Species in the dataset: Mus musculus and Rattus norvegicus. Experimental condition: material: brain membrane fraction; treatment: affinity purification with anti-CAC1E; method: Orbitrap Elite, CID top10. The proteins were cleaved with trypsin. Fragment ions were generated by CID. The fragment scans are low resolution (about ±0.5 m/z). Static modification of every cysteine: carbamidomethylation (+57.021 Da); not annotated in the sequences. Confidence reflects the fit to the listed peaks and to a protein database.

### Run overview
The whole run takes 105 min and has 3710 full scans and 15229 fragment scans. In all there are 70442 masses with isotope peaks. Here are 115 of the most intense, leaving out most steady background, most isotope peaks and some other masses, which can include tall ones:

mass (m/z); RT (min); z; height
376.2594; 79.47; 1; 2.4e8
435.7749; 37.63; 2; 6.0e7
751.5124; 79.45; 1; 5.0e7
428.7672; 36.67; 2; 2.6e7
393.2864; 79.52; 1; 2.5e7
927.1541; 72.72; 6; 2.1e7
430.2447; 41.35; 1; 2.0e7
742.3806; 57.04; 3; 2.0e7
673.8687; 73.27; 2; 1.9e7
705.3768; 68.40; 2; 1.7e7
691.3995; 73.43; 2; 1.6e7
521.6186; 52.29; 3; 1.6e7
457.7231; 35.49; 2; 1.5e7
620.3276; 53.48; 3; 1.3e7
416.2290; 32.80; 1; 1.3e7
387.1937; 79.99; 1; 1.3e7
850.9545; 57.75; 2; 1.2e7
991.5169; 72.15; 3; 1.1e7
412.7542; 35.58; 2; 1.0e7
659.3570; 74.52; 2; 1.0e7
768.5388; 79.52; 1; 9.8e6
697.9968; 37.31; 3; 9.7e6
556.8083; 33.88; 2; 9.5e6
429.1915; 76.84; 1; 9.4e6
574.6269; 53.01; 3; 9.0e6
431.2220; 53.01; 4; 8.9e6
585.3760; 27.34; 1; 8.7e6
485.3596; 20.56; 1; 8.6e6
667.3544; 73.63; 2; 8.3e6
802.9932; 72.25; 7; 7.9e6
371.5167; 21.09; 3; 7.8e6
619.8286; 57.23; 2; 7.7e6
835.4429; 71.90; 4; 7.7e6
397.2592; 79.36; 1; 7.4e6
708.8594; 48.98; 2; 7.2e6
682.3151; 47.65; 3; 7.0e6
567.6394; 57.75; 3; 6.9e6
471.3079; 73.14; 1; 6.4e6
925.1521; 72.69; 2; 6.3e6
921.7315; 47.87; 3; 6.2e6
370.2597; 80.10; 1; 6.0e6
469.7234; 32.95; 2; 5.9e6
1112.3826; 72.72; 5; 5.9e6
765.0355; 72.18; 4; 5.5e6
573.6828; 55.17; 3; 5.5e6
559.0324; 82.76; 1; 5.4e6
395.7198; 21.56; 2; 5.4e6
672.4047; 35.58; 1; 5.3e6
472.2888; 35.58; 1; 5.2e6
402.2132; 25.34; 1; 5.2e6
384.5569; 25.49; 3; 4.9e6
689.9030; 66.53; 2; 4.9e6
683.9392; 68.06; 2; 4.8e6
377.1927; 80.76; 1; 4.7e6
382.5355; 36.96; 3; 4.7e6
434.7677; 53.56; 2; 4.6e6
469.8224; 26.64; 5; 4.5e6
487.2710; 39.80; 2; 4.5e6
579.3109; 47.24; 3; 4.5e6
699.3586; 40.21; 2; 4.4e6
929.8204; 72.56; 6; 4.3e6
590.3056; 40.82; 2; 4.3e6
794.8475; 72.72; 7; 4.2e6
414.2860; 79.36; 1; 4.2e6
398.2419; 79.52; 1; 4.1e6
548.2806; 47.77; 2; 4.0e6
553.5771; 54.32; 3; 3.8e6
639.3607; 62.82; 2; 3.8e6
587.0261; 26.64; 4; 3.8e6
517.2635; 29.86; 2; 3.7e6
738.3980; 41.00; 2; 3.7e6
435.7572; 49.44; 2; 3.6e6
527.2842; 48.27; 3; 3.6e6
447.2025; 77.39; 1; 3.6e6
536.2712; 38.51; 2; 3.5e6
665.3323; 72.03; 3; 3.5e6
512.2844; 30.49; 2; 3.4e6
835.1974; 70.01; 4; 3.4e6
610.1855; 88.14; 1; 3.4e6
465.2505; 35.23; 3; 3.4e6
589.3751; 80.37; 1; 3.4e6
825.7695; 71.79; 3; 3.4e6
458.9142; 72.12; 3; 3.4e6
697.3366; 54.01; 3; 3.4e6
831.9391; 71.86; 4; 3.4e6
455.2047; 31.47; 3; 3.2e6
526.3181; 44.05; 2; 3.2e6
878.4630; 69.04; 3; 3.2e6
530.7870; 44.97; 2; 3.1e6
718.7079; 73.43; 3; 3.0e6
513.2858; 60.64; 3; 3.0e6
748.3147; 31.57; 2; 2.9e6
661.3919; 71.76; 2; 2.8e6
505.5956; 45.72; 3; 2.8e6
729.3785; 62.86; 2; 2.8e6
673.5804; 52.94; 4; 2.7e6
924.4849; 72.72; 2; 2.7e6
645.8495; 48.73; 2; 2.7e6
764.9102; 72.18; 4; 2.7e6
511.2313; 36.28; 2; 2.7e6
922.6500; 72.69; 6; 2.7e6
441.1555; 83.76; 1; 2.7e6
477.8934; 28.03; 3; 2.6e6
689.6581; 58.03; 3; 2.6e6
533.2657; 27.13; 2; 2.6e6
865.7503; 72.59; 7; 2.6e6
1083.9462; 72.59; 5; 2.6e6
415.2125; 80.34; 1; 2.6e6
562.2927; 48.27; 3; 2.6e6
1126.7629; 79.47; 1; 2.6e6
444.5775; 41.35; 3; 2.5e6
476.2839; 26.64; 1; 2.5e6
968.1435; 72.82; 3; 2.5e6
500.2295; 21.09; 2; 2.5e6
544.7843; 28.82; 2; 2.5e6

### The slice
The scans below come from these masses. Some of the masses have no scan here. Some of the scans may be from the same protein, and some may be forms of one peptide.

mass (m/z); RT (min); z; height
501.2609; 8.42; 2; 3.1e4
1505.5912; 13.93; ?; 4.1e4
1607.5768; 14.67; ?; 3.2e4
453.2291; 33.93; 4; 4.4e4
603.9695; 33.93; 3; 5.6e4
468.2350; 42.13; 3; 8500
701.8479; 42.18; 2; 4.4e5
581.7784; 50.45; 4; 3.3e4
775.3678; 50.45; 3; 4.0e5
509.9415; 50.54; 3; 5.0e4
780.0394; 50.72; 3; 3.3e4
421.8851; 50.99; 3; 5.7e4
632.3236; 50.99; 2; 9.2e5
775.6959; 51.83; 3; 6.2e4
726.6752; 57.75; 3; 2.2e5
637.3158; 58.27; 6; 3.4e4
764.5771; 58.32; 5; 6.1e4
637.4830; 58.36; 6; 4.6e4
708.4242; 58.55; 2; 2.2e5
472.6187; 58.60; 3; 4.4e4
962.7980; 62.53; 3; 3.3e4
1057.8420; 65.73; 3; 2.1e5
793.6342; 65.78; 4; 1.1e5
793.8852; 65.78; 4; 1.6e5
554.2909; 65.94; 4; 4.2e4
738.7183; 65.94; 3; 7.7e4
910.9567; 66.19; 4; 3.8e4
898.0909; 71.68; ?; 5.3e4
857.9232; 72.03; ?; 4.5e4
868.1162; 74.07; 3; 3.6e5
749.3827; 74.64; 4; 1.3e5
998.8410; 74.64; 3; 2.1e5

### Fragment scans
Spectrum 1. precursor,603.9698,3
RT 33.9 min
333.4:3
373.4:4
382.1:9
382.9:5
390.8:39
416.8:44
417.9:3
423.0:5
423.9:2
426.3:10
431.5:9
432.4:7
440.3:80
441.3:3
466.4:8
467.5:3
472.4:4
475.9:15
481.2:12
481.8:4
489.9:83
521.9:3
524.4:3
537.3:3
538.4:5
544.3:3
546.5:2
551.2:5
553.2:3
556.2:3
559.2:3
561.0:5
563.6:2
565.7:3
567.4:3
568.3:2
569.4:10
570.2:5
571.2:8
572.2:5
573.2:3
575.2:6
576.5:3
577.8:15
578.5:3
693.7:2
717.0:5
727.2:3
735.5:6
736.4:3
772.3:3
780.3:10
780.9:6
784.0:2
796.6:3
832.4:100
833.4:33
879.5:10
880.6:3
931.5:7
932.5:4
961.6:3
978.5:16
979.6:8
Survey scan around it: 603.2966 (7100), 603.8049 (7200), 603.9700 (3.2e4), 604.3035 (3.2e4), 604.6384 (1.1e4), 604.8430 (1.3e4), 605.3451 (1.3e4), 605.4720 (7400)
Best hit: NHREQDVVPFQESPK - firm
Peak annotations:
b6++: 390.8
y7++: 416.8
b7-H2O++ or b7-NH3++: 431.5
b7++: 440.3
y8++: 466.4
b8-H2O++ or b8-NH3++: 481.2
b8++: 489.9
b4: 537.3
b9++: 538.4
y5-NH3: 571.2
y6: 735.5
y6 13C: 736.4
y13++ or b6: 780.3
b13++: 784.0
y7 or b14++: 832.4
b7: 879.5
b7 13C: 880.6
y8: 931.5
y8 13C: 932.5
b8: 978.5
b8 13C: 979.6

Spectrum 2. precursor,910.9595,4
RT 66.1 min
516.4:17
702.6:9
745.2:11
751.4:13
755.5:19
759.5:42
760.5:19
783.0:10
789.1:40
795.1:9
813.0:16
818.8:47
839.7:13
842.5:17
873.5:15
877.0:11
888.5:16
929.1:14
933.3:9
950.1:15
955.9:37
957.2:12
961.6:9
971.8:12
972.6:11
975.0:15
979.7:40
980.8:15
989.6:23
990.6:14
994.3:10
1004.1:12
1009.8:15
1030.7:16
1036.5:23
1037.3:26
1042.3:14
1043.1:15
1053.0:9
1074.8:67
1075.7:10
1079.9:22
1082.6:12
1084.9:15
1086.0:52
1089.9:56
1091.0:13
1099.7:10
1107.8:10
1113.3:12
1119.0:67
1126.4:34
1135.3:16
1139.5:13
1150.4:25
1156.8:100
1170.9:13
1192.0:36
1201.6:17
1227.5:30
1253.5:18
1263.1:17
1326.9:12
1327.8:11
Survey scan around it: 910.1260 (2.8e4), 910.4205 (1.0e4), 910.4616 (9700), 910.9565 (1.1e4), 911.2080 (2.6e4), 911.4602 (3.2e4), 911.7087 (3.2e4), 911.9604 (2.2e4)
Best hit: LLDKGLDPNYHDSDSGETPLTLAAQTEGSVEVIR - good
Peak annotations:
y4: 516.4
y6: 702.6
b7: 755.5
y7: 759.5
y7 13C: 760.5
b23+++: 818.8
b24+++ or y16++: 842.5
y8: 888.5
b17++: 929.1
b18++: 979.7
y9: 989.6
y9 13C: 990.6
b20++: 1084.9
b32+++: 1119.0
b21++: 1135.3
b22++: 1192.0
b23++: 1227.5
b25++: 1326.9

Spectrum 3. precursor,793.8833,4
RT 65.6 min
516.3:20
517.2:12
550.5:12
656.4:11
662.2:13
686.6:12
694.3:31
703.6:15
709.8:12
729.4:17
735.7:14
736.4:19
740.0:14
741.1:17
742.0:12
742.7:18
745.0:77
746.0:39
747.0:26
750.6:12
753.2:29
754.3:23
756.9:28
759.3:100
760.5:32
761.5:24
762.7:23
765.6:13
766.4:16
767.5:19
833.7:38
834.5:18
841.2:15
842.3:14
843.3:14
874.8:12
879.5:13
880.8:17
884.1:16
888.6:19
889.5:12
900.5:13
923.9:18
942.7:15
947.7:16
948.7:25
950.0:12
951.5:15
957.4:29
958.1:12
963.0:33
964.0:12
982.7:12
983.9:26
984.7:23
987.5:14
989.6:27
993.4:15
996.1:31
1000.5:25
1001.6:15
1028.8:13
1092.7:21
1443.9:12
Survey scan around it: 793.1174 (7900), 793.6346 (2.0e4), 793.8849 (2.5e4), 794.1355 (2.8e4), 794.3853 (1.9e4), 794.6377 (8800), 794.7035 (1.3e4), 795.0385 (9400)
Best hit: GLDPN[Deamidated]YHDSDSGETPLTLAAQTEGSVEVIR - speculative; or GLDPNYHDSDSGETPLTLAAQ[Deamidated]TEGSVEVIR - speculative; or GLDPNYHDSDSGETPLTLAAQTEGSVEVIR as its M+1 isotope - speculative
Peak annotations (best match):
y4: 516.3
y7: 759.3
y16-H2O++: 833.7
y8: 888.6
y8 13C: 889.5
b18-H2O++ or y18-H2O++: 948.7
y9: 989.6
b9: 1000.5
b9 13C: 1001.6
b20++: 1028.8
b21++: 1092.7

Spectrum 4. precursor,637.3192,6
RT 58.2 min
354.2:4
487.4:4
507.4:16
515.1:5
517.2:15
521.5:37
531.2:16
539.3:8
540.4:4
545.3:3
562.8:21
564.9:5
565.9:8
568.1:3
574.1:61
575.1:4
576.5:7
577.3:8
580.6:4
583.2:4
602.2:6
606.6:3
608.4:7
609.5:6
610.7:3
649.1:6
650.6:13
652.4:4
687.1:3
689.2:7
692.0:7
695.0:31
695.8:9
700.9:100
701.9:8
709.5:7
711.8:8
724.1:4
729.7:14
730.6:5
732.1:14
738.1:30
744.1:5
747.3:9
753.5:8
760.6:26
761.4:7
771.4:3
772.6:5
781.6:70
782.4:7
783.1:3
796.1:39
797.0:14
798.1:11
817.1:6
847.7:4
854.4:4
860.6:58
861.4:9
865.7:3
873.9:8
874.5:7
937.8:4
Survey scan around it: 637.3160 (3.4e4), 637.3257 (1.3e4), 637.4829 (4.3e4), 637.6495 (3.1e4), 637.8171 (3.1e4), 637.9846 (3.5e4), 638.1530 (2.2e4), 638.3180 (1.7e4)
Best hit: GHSQHLEHLLFYGAEPGAQNASGNTALHICALYNK - firm
Peak annotations:
y5: 608.4
b11++: 650.6
y20+++: 700.9
b12++: 732.1
b21+++: 753.5
b13++: 760.6
y14++: 781.6
b14++: 796.1
b15++: 860.6

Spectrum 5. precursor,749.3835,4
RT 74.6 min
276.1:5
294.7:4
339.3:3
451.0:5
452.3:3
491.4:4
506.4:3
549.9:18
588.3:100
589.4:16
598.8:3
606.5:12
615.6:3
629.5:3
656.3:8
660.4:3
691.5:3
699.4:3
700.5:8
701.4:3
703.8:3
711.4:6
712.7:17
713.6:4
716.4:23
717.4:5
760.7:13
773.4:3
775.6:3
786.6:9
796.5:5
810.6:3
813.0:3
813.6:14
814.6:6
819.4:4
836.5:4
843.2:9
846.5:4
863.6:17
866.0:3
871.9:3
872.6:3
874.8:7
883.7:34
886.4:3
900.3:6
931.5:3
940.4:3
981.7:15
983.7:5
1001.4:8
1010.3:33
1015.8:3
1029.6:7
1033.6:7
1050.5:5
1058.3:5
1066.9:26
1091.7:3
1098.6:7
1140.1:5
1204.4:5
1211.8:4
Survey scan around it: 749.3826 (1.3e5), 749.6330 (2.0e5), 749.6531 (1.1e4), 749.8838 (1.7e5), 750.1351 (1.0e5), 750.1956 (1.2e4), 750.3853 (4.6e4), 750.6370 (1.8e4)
Best hit: QQVLCALSESLQDVLNYGLFQPATSGR - firm
Peak annotations:
y6++: 294.7
b3-NH3: 339.3
y5: 491.4
y6: 588.3
y6 13C: 589.4
b5: 629.5
y12++: 656.3
y7-NH3: 699.4
b6: 700.5
b6 13C: 701.4
y13++: 712.7
y7: 716.4
y7 13C: 717.4
b14++: 786.6
b7-NH3: 796.5
b7: 813.6
b7 13C: 814.6
y15++: 819.4
b15++: 843.2
y8-NH3: 846.5
y8: 863.6
y16++: 883.7
b17++: 981.7
y18++: 983.7
b18++: 1010.3
b9: 1029.6
y10: 1033.6
b19++: 1066.9
y20++: 1091.7
b10-H2O: 1098.6
b21++: 1204.4

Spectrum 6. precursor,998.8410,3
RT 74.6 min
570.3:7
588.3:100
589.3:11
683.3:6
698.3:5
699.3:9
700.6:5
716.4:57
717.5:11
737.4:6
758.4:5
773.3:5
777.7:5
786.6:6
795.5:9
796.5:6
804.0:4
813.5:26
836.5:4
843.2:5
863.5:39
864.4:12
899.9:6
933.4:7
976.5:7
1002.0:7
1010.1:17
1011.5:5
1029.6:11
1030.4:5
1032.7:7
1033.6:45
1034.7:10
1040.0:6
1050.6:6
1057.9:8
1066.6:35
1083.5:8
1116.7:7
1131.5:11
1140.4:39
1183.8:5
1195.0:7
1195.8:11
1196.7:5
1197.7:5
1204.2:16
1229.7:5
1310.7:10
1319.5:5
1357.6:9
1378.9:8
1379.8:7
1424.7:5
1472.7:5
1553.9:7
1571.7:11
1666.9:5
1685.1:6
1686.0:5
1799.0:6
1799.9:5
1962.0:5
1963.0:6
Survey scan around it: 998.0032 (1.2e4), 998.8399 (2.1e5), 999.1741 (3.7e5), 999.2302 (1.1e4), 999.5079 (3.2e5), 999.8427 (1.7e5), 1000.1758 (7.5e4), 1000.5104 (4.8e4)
Same neutral mass as scan 5, in a different charge state and at about the same time. Recurring here: scan 5's b15++, b18++, b19++, b21++, y6, y7, y8 and y10.
Best hit: QQVLCALSESLQDVLNYGLFQPATSGR - firm
Peak annotations:
y6-H2O: 570.3
y6: 588.3
y6 13C: 589.3
b6-NH3: 683.3
y7-H2O: 698.3
y7-NH3: 699.3
y7: 716.4
y7 13C: 717.5
b14++: 786.6
b7-H2O: 795.5
b7: 813.5
b15++: 843.2
y8: 863.5
y8 13C: 864.4
b16++: 899.9
y9: 976.5
b18++: 1010.1
b9-H2O: 1011.5
b9: 1029.6
b9 13C: 1030.4
y10: 1033.6
y10 13C: 1034.7
b19-H2O++ or b19-NH3++: 1057.9
b19++: 1066.6
b10: 1116.7
b20-H2O++ or b20-NH3++: 1131.5
b20++: 1140.4
y22++: 1183.8
b21++: 1204.2
b11: 1229.7
y12: 1310.7
b12: 1357.6
y26-H2O++: 1424.7
b13: 1472.7
b14: 1571.7
b15-H2O: 1666.9
b16: 1799.0
b16 13C: 1799.9
b17: 1962.0
b17 13C: 1963.0

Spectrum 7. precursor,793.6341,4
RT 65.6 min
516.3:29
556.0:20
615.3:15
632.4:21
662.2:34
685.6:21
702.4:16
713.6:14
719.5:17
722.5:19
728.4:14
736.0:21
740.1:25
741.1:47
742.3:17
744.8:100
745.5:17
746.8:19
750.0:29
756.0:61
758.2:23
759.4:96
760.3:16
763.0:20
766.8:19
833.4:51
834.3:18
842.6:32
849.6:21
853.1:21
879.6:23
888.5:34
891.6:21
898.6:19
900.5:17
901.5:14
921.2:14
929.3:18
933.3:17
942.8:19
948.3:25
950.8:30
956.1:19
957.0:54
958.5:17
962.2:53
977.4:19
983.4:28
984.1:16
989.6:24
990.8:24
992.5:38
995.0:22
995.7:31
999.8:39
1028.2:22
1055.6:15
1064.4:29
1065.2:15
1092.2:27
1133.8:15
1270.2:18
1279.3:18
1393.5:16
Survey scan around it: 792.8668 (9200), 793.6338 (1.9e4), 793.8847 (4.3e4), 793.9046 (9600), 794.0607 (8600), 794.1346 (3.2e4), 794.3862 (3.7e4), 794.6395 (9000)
Relative to scan 2, the neutral mass is about 469.30 Da lighter. Shared peaks include scan 2's y4, y6, y7, y8 and y9. Moved by the same mass, divided by the ion's charge: scan 2's b18++ to 744.8 (b14++ here), b21++ to 900.5 (b17++ here), b22++ to 957.0 (b18++ here), b23++ to 992.5 (b19++ here), b25++ to 1092.2 (b21++ here).
Best hit: GLDPNYHDSDSGETPLTLAAQTEGSVEVIR - good
Peak annotations:
y4: 516.3
y5: 615.3
y6: 702.4
b14++: 744.8
y7: 759.4
y7 13C: 760.3
y16++: 842.6
y8: 888.5
b17++: 900.5
b18++: 957.0
y9: 989.6
b19++: 992.5
b20++: 1028.2
b21++: 1092.2
b25-H2O++: 1270.2
b25++: 1279.3

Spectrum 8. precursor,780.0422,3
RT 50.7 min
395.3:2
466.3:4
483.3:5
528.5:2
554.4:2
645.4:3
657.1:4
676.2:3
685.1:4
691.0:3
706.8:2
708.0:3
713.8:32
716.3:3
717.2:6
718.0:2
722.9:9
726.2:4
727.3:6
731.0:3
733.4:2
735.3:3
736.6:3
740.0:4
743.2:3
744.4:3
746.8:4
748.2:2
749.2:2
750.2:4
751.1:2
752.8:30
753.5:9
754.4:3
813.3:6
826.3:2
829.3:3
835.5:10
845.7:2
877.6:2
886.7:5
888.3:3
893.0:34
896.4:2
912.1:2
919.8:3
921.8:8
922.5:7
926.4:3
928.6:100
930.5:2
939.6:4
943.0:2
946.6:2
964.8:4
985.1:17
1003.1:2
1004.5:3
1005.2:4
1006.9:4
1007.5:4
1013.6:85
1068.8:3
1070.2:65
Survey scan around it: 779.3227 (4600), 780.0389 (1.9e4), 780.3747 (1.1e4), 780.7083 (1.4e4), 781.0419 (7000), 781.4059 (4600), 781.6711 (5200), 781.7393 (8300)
Best hit: AQLGIADENGWQEIHQACQR[Methyl] - fair; or AQLGIADE[Methyl]NGWQEIHQACQR - speculative; or AQLGIADENGWQE[Methyl]IHQACQR - speculative
The doubt is over which residue is modified.
Peak annotations (best match):
b5: 483.3
b6: 554.4
y11++ or y18+++: 713.8
y6: 813.3
y13++: 835.5
y14++: 893.0
y7: 926.4
y15++: 928.6
y16++: 985.1
y17++: 1013.6
y18++: 1070.2

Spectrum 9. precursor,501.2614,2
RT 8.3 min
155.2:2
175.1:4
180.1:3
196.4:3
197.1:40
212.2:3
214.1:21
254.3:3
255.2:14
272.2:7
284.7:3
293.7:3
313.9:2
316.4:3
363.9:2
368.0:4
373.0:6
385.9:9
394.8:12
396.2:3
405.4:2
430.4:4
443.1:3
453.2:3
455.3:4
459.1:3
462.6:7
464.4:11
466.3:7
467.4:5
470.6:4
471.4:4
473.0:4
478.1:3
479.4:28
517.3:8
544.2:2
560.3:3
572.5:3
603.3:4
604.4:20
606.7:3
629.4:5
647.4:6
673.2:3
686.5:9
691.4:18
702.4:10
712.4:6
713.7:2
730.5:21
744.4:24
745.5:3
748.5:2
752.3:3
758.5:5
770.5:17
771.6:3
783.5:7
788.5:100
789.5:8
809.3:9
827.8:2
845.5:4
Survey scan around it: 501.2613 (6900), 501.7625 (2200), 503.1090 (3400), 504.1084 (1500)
Best hit: GRPSSSGTPR - firm
Peak annotations:
y1: 175.1
b2-NH3: 197.1
b2: 214.1
y2-H2O: 254.3
y2-NH3: 255.2
y2: 272.2
y8-H2O++: 385.9
y8++: 394.8
y4: 430.4
y5: 517.3
y6: 604.4
b7: 629.4
y7: 691.4
a8: 702.4
b8-H2O: 712.4
b8: 730.5
y8-H2O: 770.5
y8-H2O 13C: 771.6
y8: 788.5
y8 13C: 789.5

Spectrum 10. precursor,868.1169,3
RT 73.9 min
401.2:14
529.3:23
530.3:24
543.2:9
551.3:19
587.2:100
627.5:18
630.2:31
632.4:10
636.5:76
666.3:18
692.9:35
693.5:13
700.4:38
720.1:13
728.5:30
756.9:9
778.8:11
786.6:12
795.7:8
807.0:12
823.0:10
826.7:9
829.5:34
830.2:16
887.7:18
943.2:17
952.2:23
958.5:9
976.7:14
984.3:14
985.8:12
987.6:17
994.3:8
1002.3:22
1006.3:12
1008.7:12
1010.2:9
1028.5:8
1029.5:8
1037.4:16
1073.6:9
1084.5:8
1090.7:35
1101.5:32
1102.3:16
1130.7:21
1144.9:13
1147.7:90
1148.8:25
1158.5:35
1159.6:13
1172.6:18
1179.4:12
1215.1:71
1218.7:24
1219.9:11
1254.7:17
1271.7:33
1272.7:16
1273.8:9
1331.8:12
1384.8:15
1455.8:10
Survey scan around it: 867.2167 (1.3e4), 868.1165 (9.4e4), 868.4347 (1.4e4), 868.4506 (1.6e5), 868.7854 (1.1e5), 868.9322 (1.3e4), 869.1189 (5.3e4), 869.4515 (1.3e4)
Best hit: NNN[Deamidated]GQTPFQVAVIAGNFELGELIR - fair; or NN[Deamidated]NGQTPFQVAVIAGNFELGELIR - speculative; or N[Deamidated]NNGQTPFQVAVIAGNFELGELIR - speculative; or NNNGQ[Deamidated]TPFQVAVIAGNFELGELIR - speculative
The doubt is over which residue is modified.
Peak annotations (best match):
y3 or b4: 401.2
b5: 529.3
y4: 530.3
y5: 587.2
b12-H2O++: 627.5
b6: 630.2
b12++: 636.5
y12++: 666.3
b13++: 692.9
y6: 700.4
b14++: 728.5
b15++: 756.9
y7: 829.5
b17++: 887.7
b18-H2O++: 943.2
b18++: 952.2
y8: 976.7
b9: 1002.3
b19++: 1008.7
b20++ or y19++: 1037.4
y9-NH3 or a10: 1073.6
b10-NH3: 1084.5
y9: 1090.7
y10: 1147.7
y10 13C: 1148.8
b22++: 1158.5
b11: 1172.6
b23++: 1215.1
y11: 1218.7
y11 13C: 1219.9
b12: 1271.7
b12 13C: 1272.7
y12: 1331.8
b13: 1384.8
b14: 1455.8

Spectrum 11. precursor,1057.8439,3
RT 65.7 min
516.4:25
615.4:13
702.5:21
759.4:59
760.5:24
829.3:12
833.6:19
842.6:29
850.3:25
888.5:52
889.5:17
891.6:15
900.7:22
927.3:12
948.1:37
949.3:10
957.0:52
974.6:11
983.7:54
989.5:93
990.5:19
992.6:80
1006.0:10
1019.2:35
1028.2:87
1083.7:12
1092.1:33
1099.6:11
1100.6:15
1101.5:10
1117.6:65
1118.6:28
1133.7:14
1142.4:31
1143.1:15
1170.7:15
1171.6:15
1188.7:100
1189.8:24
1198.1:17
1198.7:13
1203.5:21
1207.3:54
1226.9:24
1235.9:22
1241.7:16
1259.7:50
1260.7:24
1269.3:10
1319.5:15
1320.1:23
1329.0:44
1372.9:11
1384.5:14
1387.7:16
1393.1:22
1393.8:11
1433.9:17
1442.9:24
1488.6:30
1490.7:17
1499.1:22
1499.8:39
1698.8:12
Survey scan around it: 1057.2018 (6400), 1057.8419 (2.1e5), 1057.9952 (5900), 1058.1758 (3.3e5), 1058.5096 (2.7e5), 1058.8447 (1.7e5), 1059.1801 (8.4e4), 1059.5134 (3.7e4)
The same neutral mass as scan 7, in a different charge state and at about the same time. Shared peaks include scan 7's b21++, y4, y5, y6, y7, y8, y9 and y16++.
Best hit: GLDPNYHDSDSGETPLTLAAQTEGSVEVIR - firm
Peak annotations:
y4: 516.4
y5: 615.4
y6: 702.5
y7: 759.4
y7 13C: 760.5
y16-H2O++: 833.6
y16++: 842.6
b16++: 850.3
y8: 888.5
y8 13C: 889.5
b17-H2O++: 891.6
b17++: 900.7
b18-H2O++: 948.1
b18++: 957.0
b19-H2O++: 983.7
y9: 989.5
y9 13C: 990.5
b19++: 992.6
b20-H2O++: 1019.2
b20++: 1028.2
b21++: 1092.1
y10-H2O: 1099.6
y10-NH3: 1100.6
y10-NH3 13C: 1101.5
y10: 1117.6
y10 13C: 1118.6
b22-H2O++: 1133.7
b22++: 1142.4
y11-H2O: 1170.7
y11: 1188.7
y11 13C: 1189.8
b23-H2O++: 1198.1
b23++: 1207.3
b24++: 1235.9
y12-H2O: 1241.7
y12: 1259.7
y12 13C: 1260.7
b26-NH3++ or b26-H2O++: 1320.1
b26++: 1329.0
y13: 1372.9
b13: 1387.7
b27++: 1393.1
b28-H2O++: 1433.9
b28++: 1442.9
b14: 1488.6
b29++: 1499.1
b16: 1698.8

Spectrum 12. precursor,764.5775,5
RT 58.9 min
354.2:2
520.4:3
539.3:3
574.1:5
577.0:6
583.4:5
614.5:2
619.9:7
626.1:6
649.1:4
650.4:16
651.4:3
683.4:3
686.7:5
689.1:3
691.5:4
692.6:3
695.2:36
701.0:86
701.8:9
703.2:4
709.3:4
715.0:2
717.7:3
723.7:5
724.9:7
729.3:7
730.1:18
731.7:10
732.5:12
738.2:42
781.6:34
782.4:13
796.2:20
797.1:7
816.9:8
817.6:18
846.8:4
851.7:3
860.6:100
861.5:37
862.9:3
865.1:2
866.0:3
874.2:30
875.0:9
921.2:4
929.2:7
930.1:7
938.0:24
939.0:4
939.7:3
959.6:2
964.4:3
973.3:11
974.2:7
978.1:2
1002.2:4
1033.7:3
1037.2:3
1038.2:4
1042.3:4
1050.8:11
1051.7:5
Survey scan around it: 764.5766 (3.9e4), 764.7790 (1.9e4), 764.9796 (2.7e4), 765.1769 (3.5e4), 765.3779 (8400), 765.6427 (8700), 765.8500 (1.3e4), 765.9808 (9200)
The same neutral mass as scan 4, at another charge. Recurring here: that scan's b11++, b12++, b14++, b15++, y14++ and y20+++.
Best hit: GHSQHLEHLLFYGAEPGAQNASGNTALHICALYNK - good
Peak annotations:
b11++: 650.4
y20+++: 701.0
b20+++: 730.1
b12++: 731.7
y13++: 738.2
y14++: 781.6
b14++: 796.2
b15++: 860.6
y16++: 874.2
b18++: 973.3
y20++: 1050.8

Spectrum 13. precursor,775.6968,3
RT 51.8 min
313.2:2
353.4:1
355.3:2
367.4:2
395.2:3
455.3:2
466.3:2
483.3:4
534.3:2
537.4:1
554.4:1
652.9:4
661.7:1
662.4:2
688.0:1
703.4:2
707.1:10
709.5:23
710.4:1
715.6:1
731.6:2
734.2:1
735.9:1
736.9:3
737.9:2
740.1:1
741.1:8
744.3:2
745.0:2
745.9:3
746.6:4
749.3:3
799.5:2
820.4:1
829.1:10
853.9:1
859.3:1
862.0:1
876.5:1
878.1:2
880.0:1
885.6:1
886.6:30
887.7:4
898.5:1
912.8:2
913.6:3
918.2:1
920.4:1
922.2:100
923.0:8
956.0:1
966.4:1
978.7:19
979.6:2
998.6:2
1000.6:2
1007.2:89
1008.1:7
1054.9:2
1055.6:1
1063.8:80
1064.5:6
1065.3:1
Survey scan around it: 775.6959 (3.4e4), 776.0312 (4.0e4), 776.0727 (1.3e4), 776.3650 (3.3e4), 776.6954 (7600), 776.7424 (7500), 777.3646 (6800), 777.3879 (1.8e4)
Best hit: AQLGIADEN[Deamidated]GWQEIHQACQR - good; or AQLGIADENGWQ[Deamidated]EIHQACQR - speculative
The doubt is over which residue is modified.
Peak annotations (best match):
b3: 313.2
b5: 483.3
y16+++: 652.9
y5: 662.4
y11++: 707.1
y18+++: 709.5
y6: 799.5
y13++: 829.1
y14++: 886.6
y7: 912.8
b9: 913.6
y15++: 922.2
y16++: 978.7
y17++: 1007.2
y18++: 1063.8

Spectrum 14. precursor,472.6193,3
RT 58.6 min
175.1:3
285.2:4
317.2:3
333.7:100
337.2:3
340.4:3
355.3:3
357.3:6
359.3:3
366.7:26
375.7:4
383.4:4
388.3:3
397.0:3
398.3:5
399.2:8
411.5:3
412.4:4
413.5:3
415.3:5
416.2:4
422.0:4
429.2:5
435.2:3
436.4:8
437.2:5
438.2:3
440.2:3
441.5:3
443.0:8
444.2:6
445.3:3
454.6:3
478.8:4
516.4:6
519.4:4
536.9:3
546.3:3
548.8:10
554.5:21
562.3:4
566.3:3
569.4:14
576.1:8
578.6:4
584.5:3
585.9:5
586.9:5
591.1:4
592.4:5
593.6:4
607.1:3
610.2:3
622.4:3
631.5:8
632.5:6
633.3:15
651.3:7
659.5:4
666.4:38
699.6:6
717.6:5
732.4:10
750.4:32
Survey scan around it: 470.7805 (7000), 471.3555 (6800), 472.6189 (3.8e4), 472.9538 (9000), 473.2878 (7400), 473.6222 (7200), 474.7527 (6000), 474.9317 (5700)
Best hit: GPPGAGLTVPPALLR - firm
Peak annotations:
y1: 175.1
y6++: 333.7
b9-H2O++: 366.7
y11++: 554.5
y5: 569.4
b8-H2O: 633.3
b8: 651.3
y6: 666.4
b9-H2O: 732.4
b9: 750.4

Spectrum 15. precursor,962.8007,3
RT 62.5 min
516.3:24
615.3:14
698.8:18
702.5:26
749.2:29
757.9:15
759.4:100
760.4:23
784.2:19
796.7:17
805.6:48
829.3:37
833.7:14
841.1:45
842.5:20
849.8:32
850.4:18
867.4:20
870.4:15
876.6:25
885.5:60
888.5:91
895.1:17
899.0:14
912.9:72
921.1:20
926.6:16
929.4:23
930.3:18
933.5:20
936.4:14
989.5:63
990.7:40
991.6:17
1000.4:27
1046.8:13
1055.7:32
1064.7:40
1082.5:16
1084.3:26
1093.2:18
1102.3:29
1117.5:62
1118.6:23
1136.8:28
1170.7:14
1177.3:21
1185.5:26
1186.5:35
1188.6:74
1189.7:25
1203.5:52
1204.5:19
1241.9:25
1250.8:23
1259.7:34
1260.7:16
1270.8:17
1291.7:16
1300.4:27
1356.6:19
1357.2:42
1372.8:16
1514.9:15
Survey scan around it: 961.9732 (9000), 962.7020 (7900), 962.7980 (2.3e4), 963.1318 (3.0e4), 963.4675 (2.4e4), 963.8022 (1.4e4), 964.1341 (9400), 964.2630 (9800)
Relative to scan 7, the neutral mass is about 285.13 Da lighter. Recurring here: scan 7's y4, y5, y6, y7, y8, y9 and y16++. Shifted by that mass, divided by the ion's charge: that scan's b17++ to 757.9 (b14++ here), b19++ to 849.8 (b16++ here), b20++ to 885.5 (b17++ here), b25++ to 1136.8 (b22++ here).
Best hit: PNYHDSDSGETPLTLAAQTEGSVEVIR - firm
Peak annotations:
y4: 516.3
y5: 615.3
y6: 702.5
b14++: 757.9
y7: 759.4
y7 13C: 760.4
b7: 829.3
y16++: 842.5
b16++: 849.8
y8-H2O: 870.4
b17-H2O++: 876.6
b17++: 885.5
y8: 888.5
y9: 989.5
y9 13C: 990.7
b20-H2O++: 1055.7
b20++: 1064.7
b21++: 1093.2
b10: 1102.3
y10: 1117.5
y10 13C: 1118.6
b22++: 1136.8
b23++ or b11-NH3: 1186.5
y11: 1188.6
y11 13C: 1189.7
b11: 1203.5
b11 13C: 1204.5
b24++: 1250.8
y12: 1259.7
y12 13C: 1260.7
b12 or b25++: 1300.4
b26++: 1356.6
y13: 1372.8

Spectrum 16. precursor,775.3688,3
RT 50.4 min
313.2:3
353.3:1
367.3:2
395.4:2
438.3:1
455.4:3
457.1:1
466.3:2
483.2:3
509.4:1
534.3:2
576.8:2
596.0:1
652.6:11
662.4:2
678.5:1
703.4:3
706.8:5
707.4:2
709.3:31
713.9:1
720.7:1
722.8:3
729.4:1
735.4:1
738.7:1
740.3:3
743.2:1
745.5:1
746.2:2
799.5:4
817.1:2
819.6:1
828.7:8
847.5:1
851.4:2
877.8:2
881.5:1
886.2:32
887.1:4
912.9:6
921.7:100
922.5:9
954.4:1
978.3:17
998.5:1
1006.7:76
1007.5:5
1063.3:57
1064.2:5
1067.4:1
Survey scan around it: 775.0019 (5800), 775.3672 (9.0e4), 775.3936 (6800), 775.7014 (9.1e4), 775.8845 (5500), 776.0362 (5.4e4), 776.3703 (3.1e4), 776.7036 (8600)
Compared with scan 13, the neutral mass is about 0.98 Da lighter. Shared peaks include that scan's b5, y5, y6, y13++, y14++, y16++, y17++ and y18+++.
Best hit: AQLGIADENGWQEIHQACQR - firm
Peak annotations:
b3: 313.2
a5: 455.4
b5: 483.2
y16+++ or b7-NH3: 652.6
y5: 662.4
y18+++: 709.3
y6: 799.5
y13++: 828.7
y14++: 886.2
y15++: 921.7
y16++: 978.3
y17++: 1006.7
y18++: 1063.3

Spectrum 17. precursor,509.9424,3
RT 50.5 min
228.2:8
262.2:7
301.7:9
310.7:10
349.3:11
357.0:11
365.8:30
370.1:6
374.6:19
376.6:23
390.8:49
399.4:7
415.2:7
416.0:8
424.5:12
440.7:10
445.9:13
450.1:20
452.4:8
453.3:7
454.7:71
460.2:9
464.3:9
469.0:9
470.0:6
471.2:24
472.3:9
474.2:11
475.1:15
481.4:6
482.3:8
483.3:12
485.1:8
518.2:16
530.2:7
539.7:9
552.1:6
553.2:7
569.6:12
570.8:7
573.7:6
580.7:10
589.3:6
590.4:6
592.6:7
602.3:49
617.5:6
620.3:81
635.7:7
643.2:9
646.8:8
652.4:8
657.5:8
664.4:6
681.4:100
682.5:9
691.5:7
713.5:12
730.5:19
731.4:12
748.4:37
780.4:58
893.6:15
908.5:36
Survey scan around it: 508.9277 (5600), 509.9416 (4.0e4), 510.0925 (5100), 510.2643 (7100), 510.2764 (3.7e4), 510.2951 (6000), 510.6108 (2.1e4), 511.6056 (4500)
Best hit: KFLEYVQLGTSDK - firm
Peak annotations:
y2: 262.2
y6++: 310.7
y3: 349.3
y7++: 374.6
b6++: 390.8
y8++: 424.5
b7-H2O++: 445.9
y4: 450.1
b7++: 454.7
b4: 518.2
b9++: 539.7
y6: 620.3
b5-NH3: 664.4
b5: 681.4
b5 13C: 682.5
y7: 748.4
b6: 780.4
b7: 908.5

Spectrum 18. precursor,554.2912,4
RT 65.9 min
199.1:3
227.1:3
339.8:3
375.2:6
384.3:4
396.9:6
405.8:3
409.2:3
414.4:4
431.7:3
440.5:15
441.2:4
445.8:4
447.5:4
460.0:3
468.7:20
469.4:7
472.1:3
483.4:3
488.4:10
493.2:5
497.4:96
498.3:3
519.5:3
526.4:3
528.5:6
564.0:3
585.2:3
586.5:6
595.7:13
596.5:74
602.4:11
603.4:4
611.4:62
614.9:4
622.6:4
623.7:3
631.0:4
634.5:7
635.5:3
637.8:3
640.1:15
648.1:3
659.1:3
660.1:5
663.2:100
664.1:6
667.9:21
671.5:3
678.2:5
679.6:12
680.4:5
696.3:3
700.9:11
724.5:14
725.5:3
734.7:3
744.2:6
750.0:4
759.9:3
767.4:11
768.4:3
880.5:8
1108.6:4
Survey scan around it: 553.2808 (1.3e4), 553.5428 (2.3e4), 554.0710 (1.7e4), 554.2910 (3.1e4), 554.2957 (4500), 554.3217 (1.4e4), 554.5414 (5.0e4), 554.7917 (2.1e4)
Best hit: HCLALTALLDLGGSPNYKDR - firm
Peak annotations:
y7++ or b8++: 440.5
y8++: 468.7
b9-H2O++ or y9-H2O++: 488.4
b9++ or y9++: 497.4
y11++ or b11++: 611.4
b12++: 640.1
y12++: 667.9
b6: 696.3
y13++: 724.5
y14++: 759.9
b7: 767.4
b7 13C: 768.4
b8: 880.5
b10: 1108.6

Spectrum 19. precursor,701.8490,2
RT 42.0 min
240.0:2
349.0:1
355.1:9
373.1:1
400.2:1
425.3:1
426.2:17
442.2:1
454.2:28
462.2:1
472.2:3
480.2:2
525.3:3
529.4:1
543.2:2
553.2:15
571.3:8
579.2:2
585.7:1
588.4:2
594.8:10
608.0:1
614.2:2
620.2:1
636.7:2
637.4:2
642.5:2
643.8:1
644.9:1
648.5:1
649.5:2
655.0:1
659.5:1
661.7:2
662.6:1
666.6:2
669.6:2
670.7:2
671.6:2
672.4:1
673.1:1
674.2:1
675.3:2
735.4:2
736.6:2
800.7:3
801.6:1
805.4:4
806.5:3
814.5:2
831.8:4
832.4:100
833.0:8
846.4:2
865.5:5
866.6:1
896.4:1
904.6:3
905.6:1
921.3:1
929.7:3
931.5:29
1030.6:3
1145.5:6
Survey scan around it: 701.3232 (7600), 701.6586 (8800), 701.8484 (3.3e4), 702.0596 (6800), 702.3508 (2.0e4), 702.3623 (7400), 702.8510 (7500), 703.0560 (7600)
Relative to scan 1, this peptide measures about 407.20 Da lighter. Recurring here: that scan's y8. Shifted by that mass: that scan's b7 to 472.2 (b4 here), b8 to 571.3 (b5 here).
Best hit: EQDVVPFQESPK - firm
Peak annotations:
b3-H2O: 355.1
b4-H2O: 454.2
b4: 472.2
b5-H2O: 553.2
b5: 571.3
y5: 588.4
y7: 832.4
y8: 931.5
y9: 1030.6
y10: 1145.5

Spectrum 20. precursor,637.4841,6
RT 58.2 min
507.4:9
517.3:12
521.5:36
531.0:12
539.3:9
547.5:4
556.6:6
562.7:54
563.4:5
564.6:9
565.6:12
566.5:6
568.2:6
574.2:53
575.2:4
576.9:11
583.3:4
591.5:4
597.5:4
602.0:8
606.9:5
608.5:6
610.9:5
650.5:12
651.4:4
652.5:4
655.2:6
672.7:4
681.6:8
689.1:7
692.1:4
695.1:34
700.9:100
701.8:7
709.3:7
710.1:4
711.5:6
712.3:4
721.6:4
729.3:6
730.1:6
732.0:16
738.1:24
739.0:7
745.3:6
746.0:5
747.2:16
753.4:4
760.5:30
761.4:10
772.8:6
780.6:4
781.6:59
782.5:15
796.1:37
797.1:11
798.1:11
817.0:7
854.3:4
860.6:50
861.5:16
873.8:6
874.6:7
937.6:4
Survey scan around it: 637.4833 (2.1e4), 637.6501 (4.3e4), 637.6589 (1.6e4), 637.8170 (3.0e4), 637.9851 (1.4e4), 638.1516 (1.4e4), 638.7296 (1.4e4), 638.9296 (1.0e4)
Best hit: GHSQHLEHLLFYGAEPGAQNASGNTALHICALYNK as its M+1 isotope - firm
Peak annotations:
b10++: 576.9
b11++: 650.5
y20+++: 700.9
b12++: 732.0
y13++ or y21-H2O+++: 738.1
b13++: 760.5
y14++: 781.6
b14++: 796.1
b15++: 860.6

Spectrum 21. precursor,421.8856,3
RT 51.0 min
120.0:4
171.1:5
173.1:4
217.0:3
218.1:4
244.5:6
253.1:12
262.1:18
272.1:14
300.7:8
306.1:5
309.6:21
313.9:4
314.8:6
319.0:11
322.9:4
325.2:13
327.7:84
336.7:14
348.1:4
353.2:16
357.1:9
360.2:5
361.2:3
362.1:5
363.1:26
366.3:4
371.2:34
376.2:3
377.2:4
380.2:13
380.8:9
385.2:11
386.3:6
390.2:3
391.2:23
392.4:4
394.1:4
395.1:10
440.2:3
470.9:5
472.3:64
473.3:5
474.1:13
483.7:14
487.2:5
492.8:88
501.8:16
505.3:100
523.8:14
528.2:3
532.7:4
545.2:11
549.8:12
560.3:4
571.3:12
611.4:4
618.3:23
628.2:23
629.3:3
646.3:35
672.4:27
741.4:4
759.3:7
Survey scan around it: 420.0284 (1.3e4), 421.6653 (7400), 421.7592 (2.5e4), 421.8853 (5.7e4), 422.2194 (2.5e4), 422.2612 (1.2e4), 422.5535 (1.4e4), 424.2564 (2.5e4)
Best hit: FNPDATIWTAK - firm
Peak annotations:
y2: 218.1
y4++: 253.1
b2: 262.1
y5++: 309.6
y3: 319.0
y6++: 360.2
b7-H2O++: 371.2
b7++: 380.2
b4: 474.1
y9-H2O++: 492.8
y9++: 501.8
y4: 505.3
b9++: 523.8
b5-NH3: 528.2
b5: 545.2
y10-H2O++: 549.8
y5: 618.3
b6-H2O: 628.2
b6-H2O 13C: 629.3
b6: 646.3
b7: 759.3

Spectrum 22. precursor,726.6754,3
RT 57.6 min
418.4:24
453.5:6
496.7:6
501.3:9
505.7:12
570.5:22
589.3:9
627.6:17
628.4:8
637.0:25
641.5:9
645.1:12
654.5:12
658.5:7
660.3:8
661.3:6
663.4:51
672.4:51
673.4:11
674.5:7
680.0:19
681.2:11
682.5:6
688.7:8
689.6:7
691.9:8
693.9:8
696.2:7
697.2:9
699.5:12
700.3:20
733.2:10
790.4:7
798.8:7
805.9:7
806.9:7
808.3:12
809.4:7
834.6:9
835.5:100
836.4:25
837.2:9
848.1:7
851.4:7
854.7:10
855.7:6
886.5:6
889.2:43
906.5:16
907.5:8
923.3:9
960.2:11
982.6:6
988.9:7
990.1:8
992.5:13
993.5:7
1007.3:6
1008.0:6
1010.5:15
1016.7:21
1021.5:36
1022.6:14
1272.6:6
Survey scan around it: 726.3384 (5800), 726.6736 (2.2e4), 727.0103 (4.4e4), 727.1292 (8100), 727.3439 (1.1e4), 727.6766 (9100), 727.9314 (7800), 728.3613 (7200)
Best hit: HYTVGSYDSFDAPSDYIIK - firm
Peak annotations:
y7++: 418.4
b9-H2O++: 496.7
b4: 501.3
b9++: 505.7
b11++: 637.0
b12-H2O++: 663.4
b12++: 672.4
b7-H2O: 790.4
b7: 808.3
b7 13C: 809.4
y7: 835.5
y7 13C: 836.4
y16++: 889.2
y8: 906.5
y8 13C: 907.5
b8: 923.3
b17++: 960.2
b9: 1010.5
b18++: 1016.7
y9: 1021.5
y9 13C: 1022.6
b11: 1272.6

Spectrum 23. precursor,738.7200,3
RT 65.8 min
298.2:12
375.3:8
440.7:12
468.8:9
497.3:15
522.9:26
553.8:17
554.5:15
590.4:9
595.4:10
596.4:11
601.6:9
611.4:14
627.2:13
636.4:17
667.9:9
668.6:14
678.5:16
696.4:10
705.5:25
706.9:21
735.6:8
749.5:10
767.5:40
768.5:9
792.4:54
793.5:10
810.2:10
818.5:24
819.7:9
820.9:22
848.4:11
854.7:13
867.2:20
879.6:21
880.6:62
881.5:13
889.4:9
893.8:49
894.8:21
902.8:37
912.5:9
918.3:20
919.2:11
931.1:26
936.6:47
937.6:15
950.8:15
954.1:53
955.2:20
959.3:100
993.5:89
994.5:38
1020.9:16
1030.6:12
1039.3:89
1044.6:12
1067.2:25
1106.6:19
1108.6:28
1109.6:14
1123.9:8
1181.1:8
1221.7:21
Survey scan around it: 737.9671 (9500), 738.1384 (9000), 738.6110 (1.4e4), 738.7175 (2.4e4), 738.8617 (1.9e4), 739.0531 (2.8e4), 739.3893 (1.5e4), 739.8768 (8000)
The same neutral mass as scan 18, in a different charge state and at about the same time. Recurring here: scan 18's b6, b7, b8, b10, y8++ and y12++.
Best hit: HCLALTALLDLGGSPNYKDR - firm
Peak annotations:
b2: 298.2
y8++: 468.8
y9++ or b9++: 497.3
y10++: 553.8
b5: 595.4
y11++ or b11++: 611.4
y12++: 667.9
b13++: 668.6
b6-H2O or y5-NH3: 678.5
b6: 696.4
b7-H2O: 749.5
b7: 767.5
b7 13C: 768.5
y6: 792.4
y6 13C: 793.5
y16++: 867.2
y7: 879.6
b8: 880.6
b8 13C: 881.5
y17++: 902.8
y8: 936.6
y8 13C: 937.6
b18-H2O++: 954.1
y18++: 959.3
y9: 993.5
y9 13C: 994.5
b19++: 1020.9
y19++: 1039.3
y10: 1106.6
b10: 1108.6
b10 13C: 1109.6
y11 or b11: 1221.7

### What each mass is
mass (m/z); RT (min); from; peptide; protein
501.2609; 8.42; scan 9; GRPSSSGTPR; Shank1
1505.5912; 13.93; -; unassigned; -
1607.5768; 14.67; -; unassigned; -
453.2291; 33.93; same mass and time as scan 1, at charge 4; NHREQDVVPFQESPK; Shank1
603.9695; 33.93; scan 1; NHREQDVVPFQESPK; Shank1
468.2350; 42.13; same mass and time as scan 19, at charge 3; EQDVVPFQESPK; Shank1
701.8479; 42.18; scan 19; EQDVVPFQESPK; Shank1
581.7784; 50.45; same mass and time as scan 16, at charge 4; AQLGIADENGWQEIHQACQR; Shank1
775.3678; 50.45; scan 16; AQLGIADENGWQEIHQACQR; Shank1
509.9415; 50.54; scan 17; KFLEYVQLGTSDK; Shank1
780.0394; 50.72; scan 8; AQLGIADENGWQEIHQACQR[Methyl] (site uncertain); Shank1
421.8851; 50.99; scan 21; FNPDATIWTAK; Shank1
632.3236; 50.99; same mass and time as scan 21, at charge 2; FNPDATIWTAK; Shank1
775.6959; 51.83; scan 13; AQLGIADEN[Deamidated]GWQEIHQACQR (site uncertain); Shank1
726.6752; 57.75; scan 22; HYTVGSYDSFDAPSDYIIK; a variant or close relative of Shank1
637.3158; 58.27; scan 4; GHSQHLEHLLFYGAEPGAQNASGNTALHICALYNK; Shank1
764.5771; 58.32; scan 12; GHSQHLEHLLFYGAEPGAQNASGNTALHICALYNK; Shank1
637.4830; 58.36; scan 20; GHSQHLEHLLFYGAEPGAQNASGNTALHICALYNK as its M+1 isotope; Shank1
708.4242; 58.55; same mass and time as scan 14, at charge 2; GPPGAGLTVPPALLR; Shank1
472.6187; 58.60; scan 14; GPPGAGLTVPPALLR; Shank1
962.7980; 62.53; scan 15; PNYHDSDSGETPLTLAAQTEGSVEVIR; Shank1
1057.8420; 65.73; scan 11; GLDPNYHDSDSGETPLTLAAQTEGSVEVIR; Shank1
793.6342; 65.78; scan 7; GLDPNYHDSDSGETPLTLAAQTEGSVEVIR; Shank1
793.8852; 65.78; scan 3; GLDPN[Deamidated]YHDSDSGETPLTLAAQTEGSVEVIR (only a guess); Shank1, if the peptide is right
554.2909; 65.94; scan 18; HCLALTALLDLGGSPNYKDR; Shank1
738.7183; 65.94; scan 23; HCLALTALLDLGGSPNYKDR; Shank1
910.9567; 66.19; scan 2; LLDKGLDPNYHDSDSGETPLTLAAQTEGSVEVIR; Shank1
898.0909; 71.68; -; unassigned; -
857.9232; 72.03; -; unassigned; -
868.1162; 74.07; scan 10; NNN[Deamidated]GQTPFQVAVIAGNFELGELIR (site uncertain); Shank1
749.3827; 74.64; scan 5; QQVLCALSESLQDVLNYGLFQPATSGR; Shank1
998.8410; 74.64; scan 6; QQVLCALSESLQDVLNYGLFQPATSGR; Shank1

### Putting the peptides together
- Scans 1, 2, 4, 5, 6, 7, 8, 9, 10, 11, 12, 13, 14, 15, 16, 17, 18, 19, 20, 21, 22 and 23: 15 peptides of SH3 and multiple ankyrin repeat domains protein 1 (Shank1, D3YZU1, Mus musculus) or of its close relatives. Scan 3 may belong here too.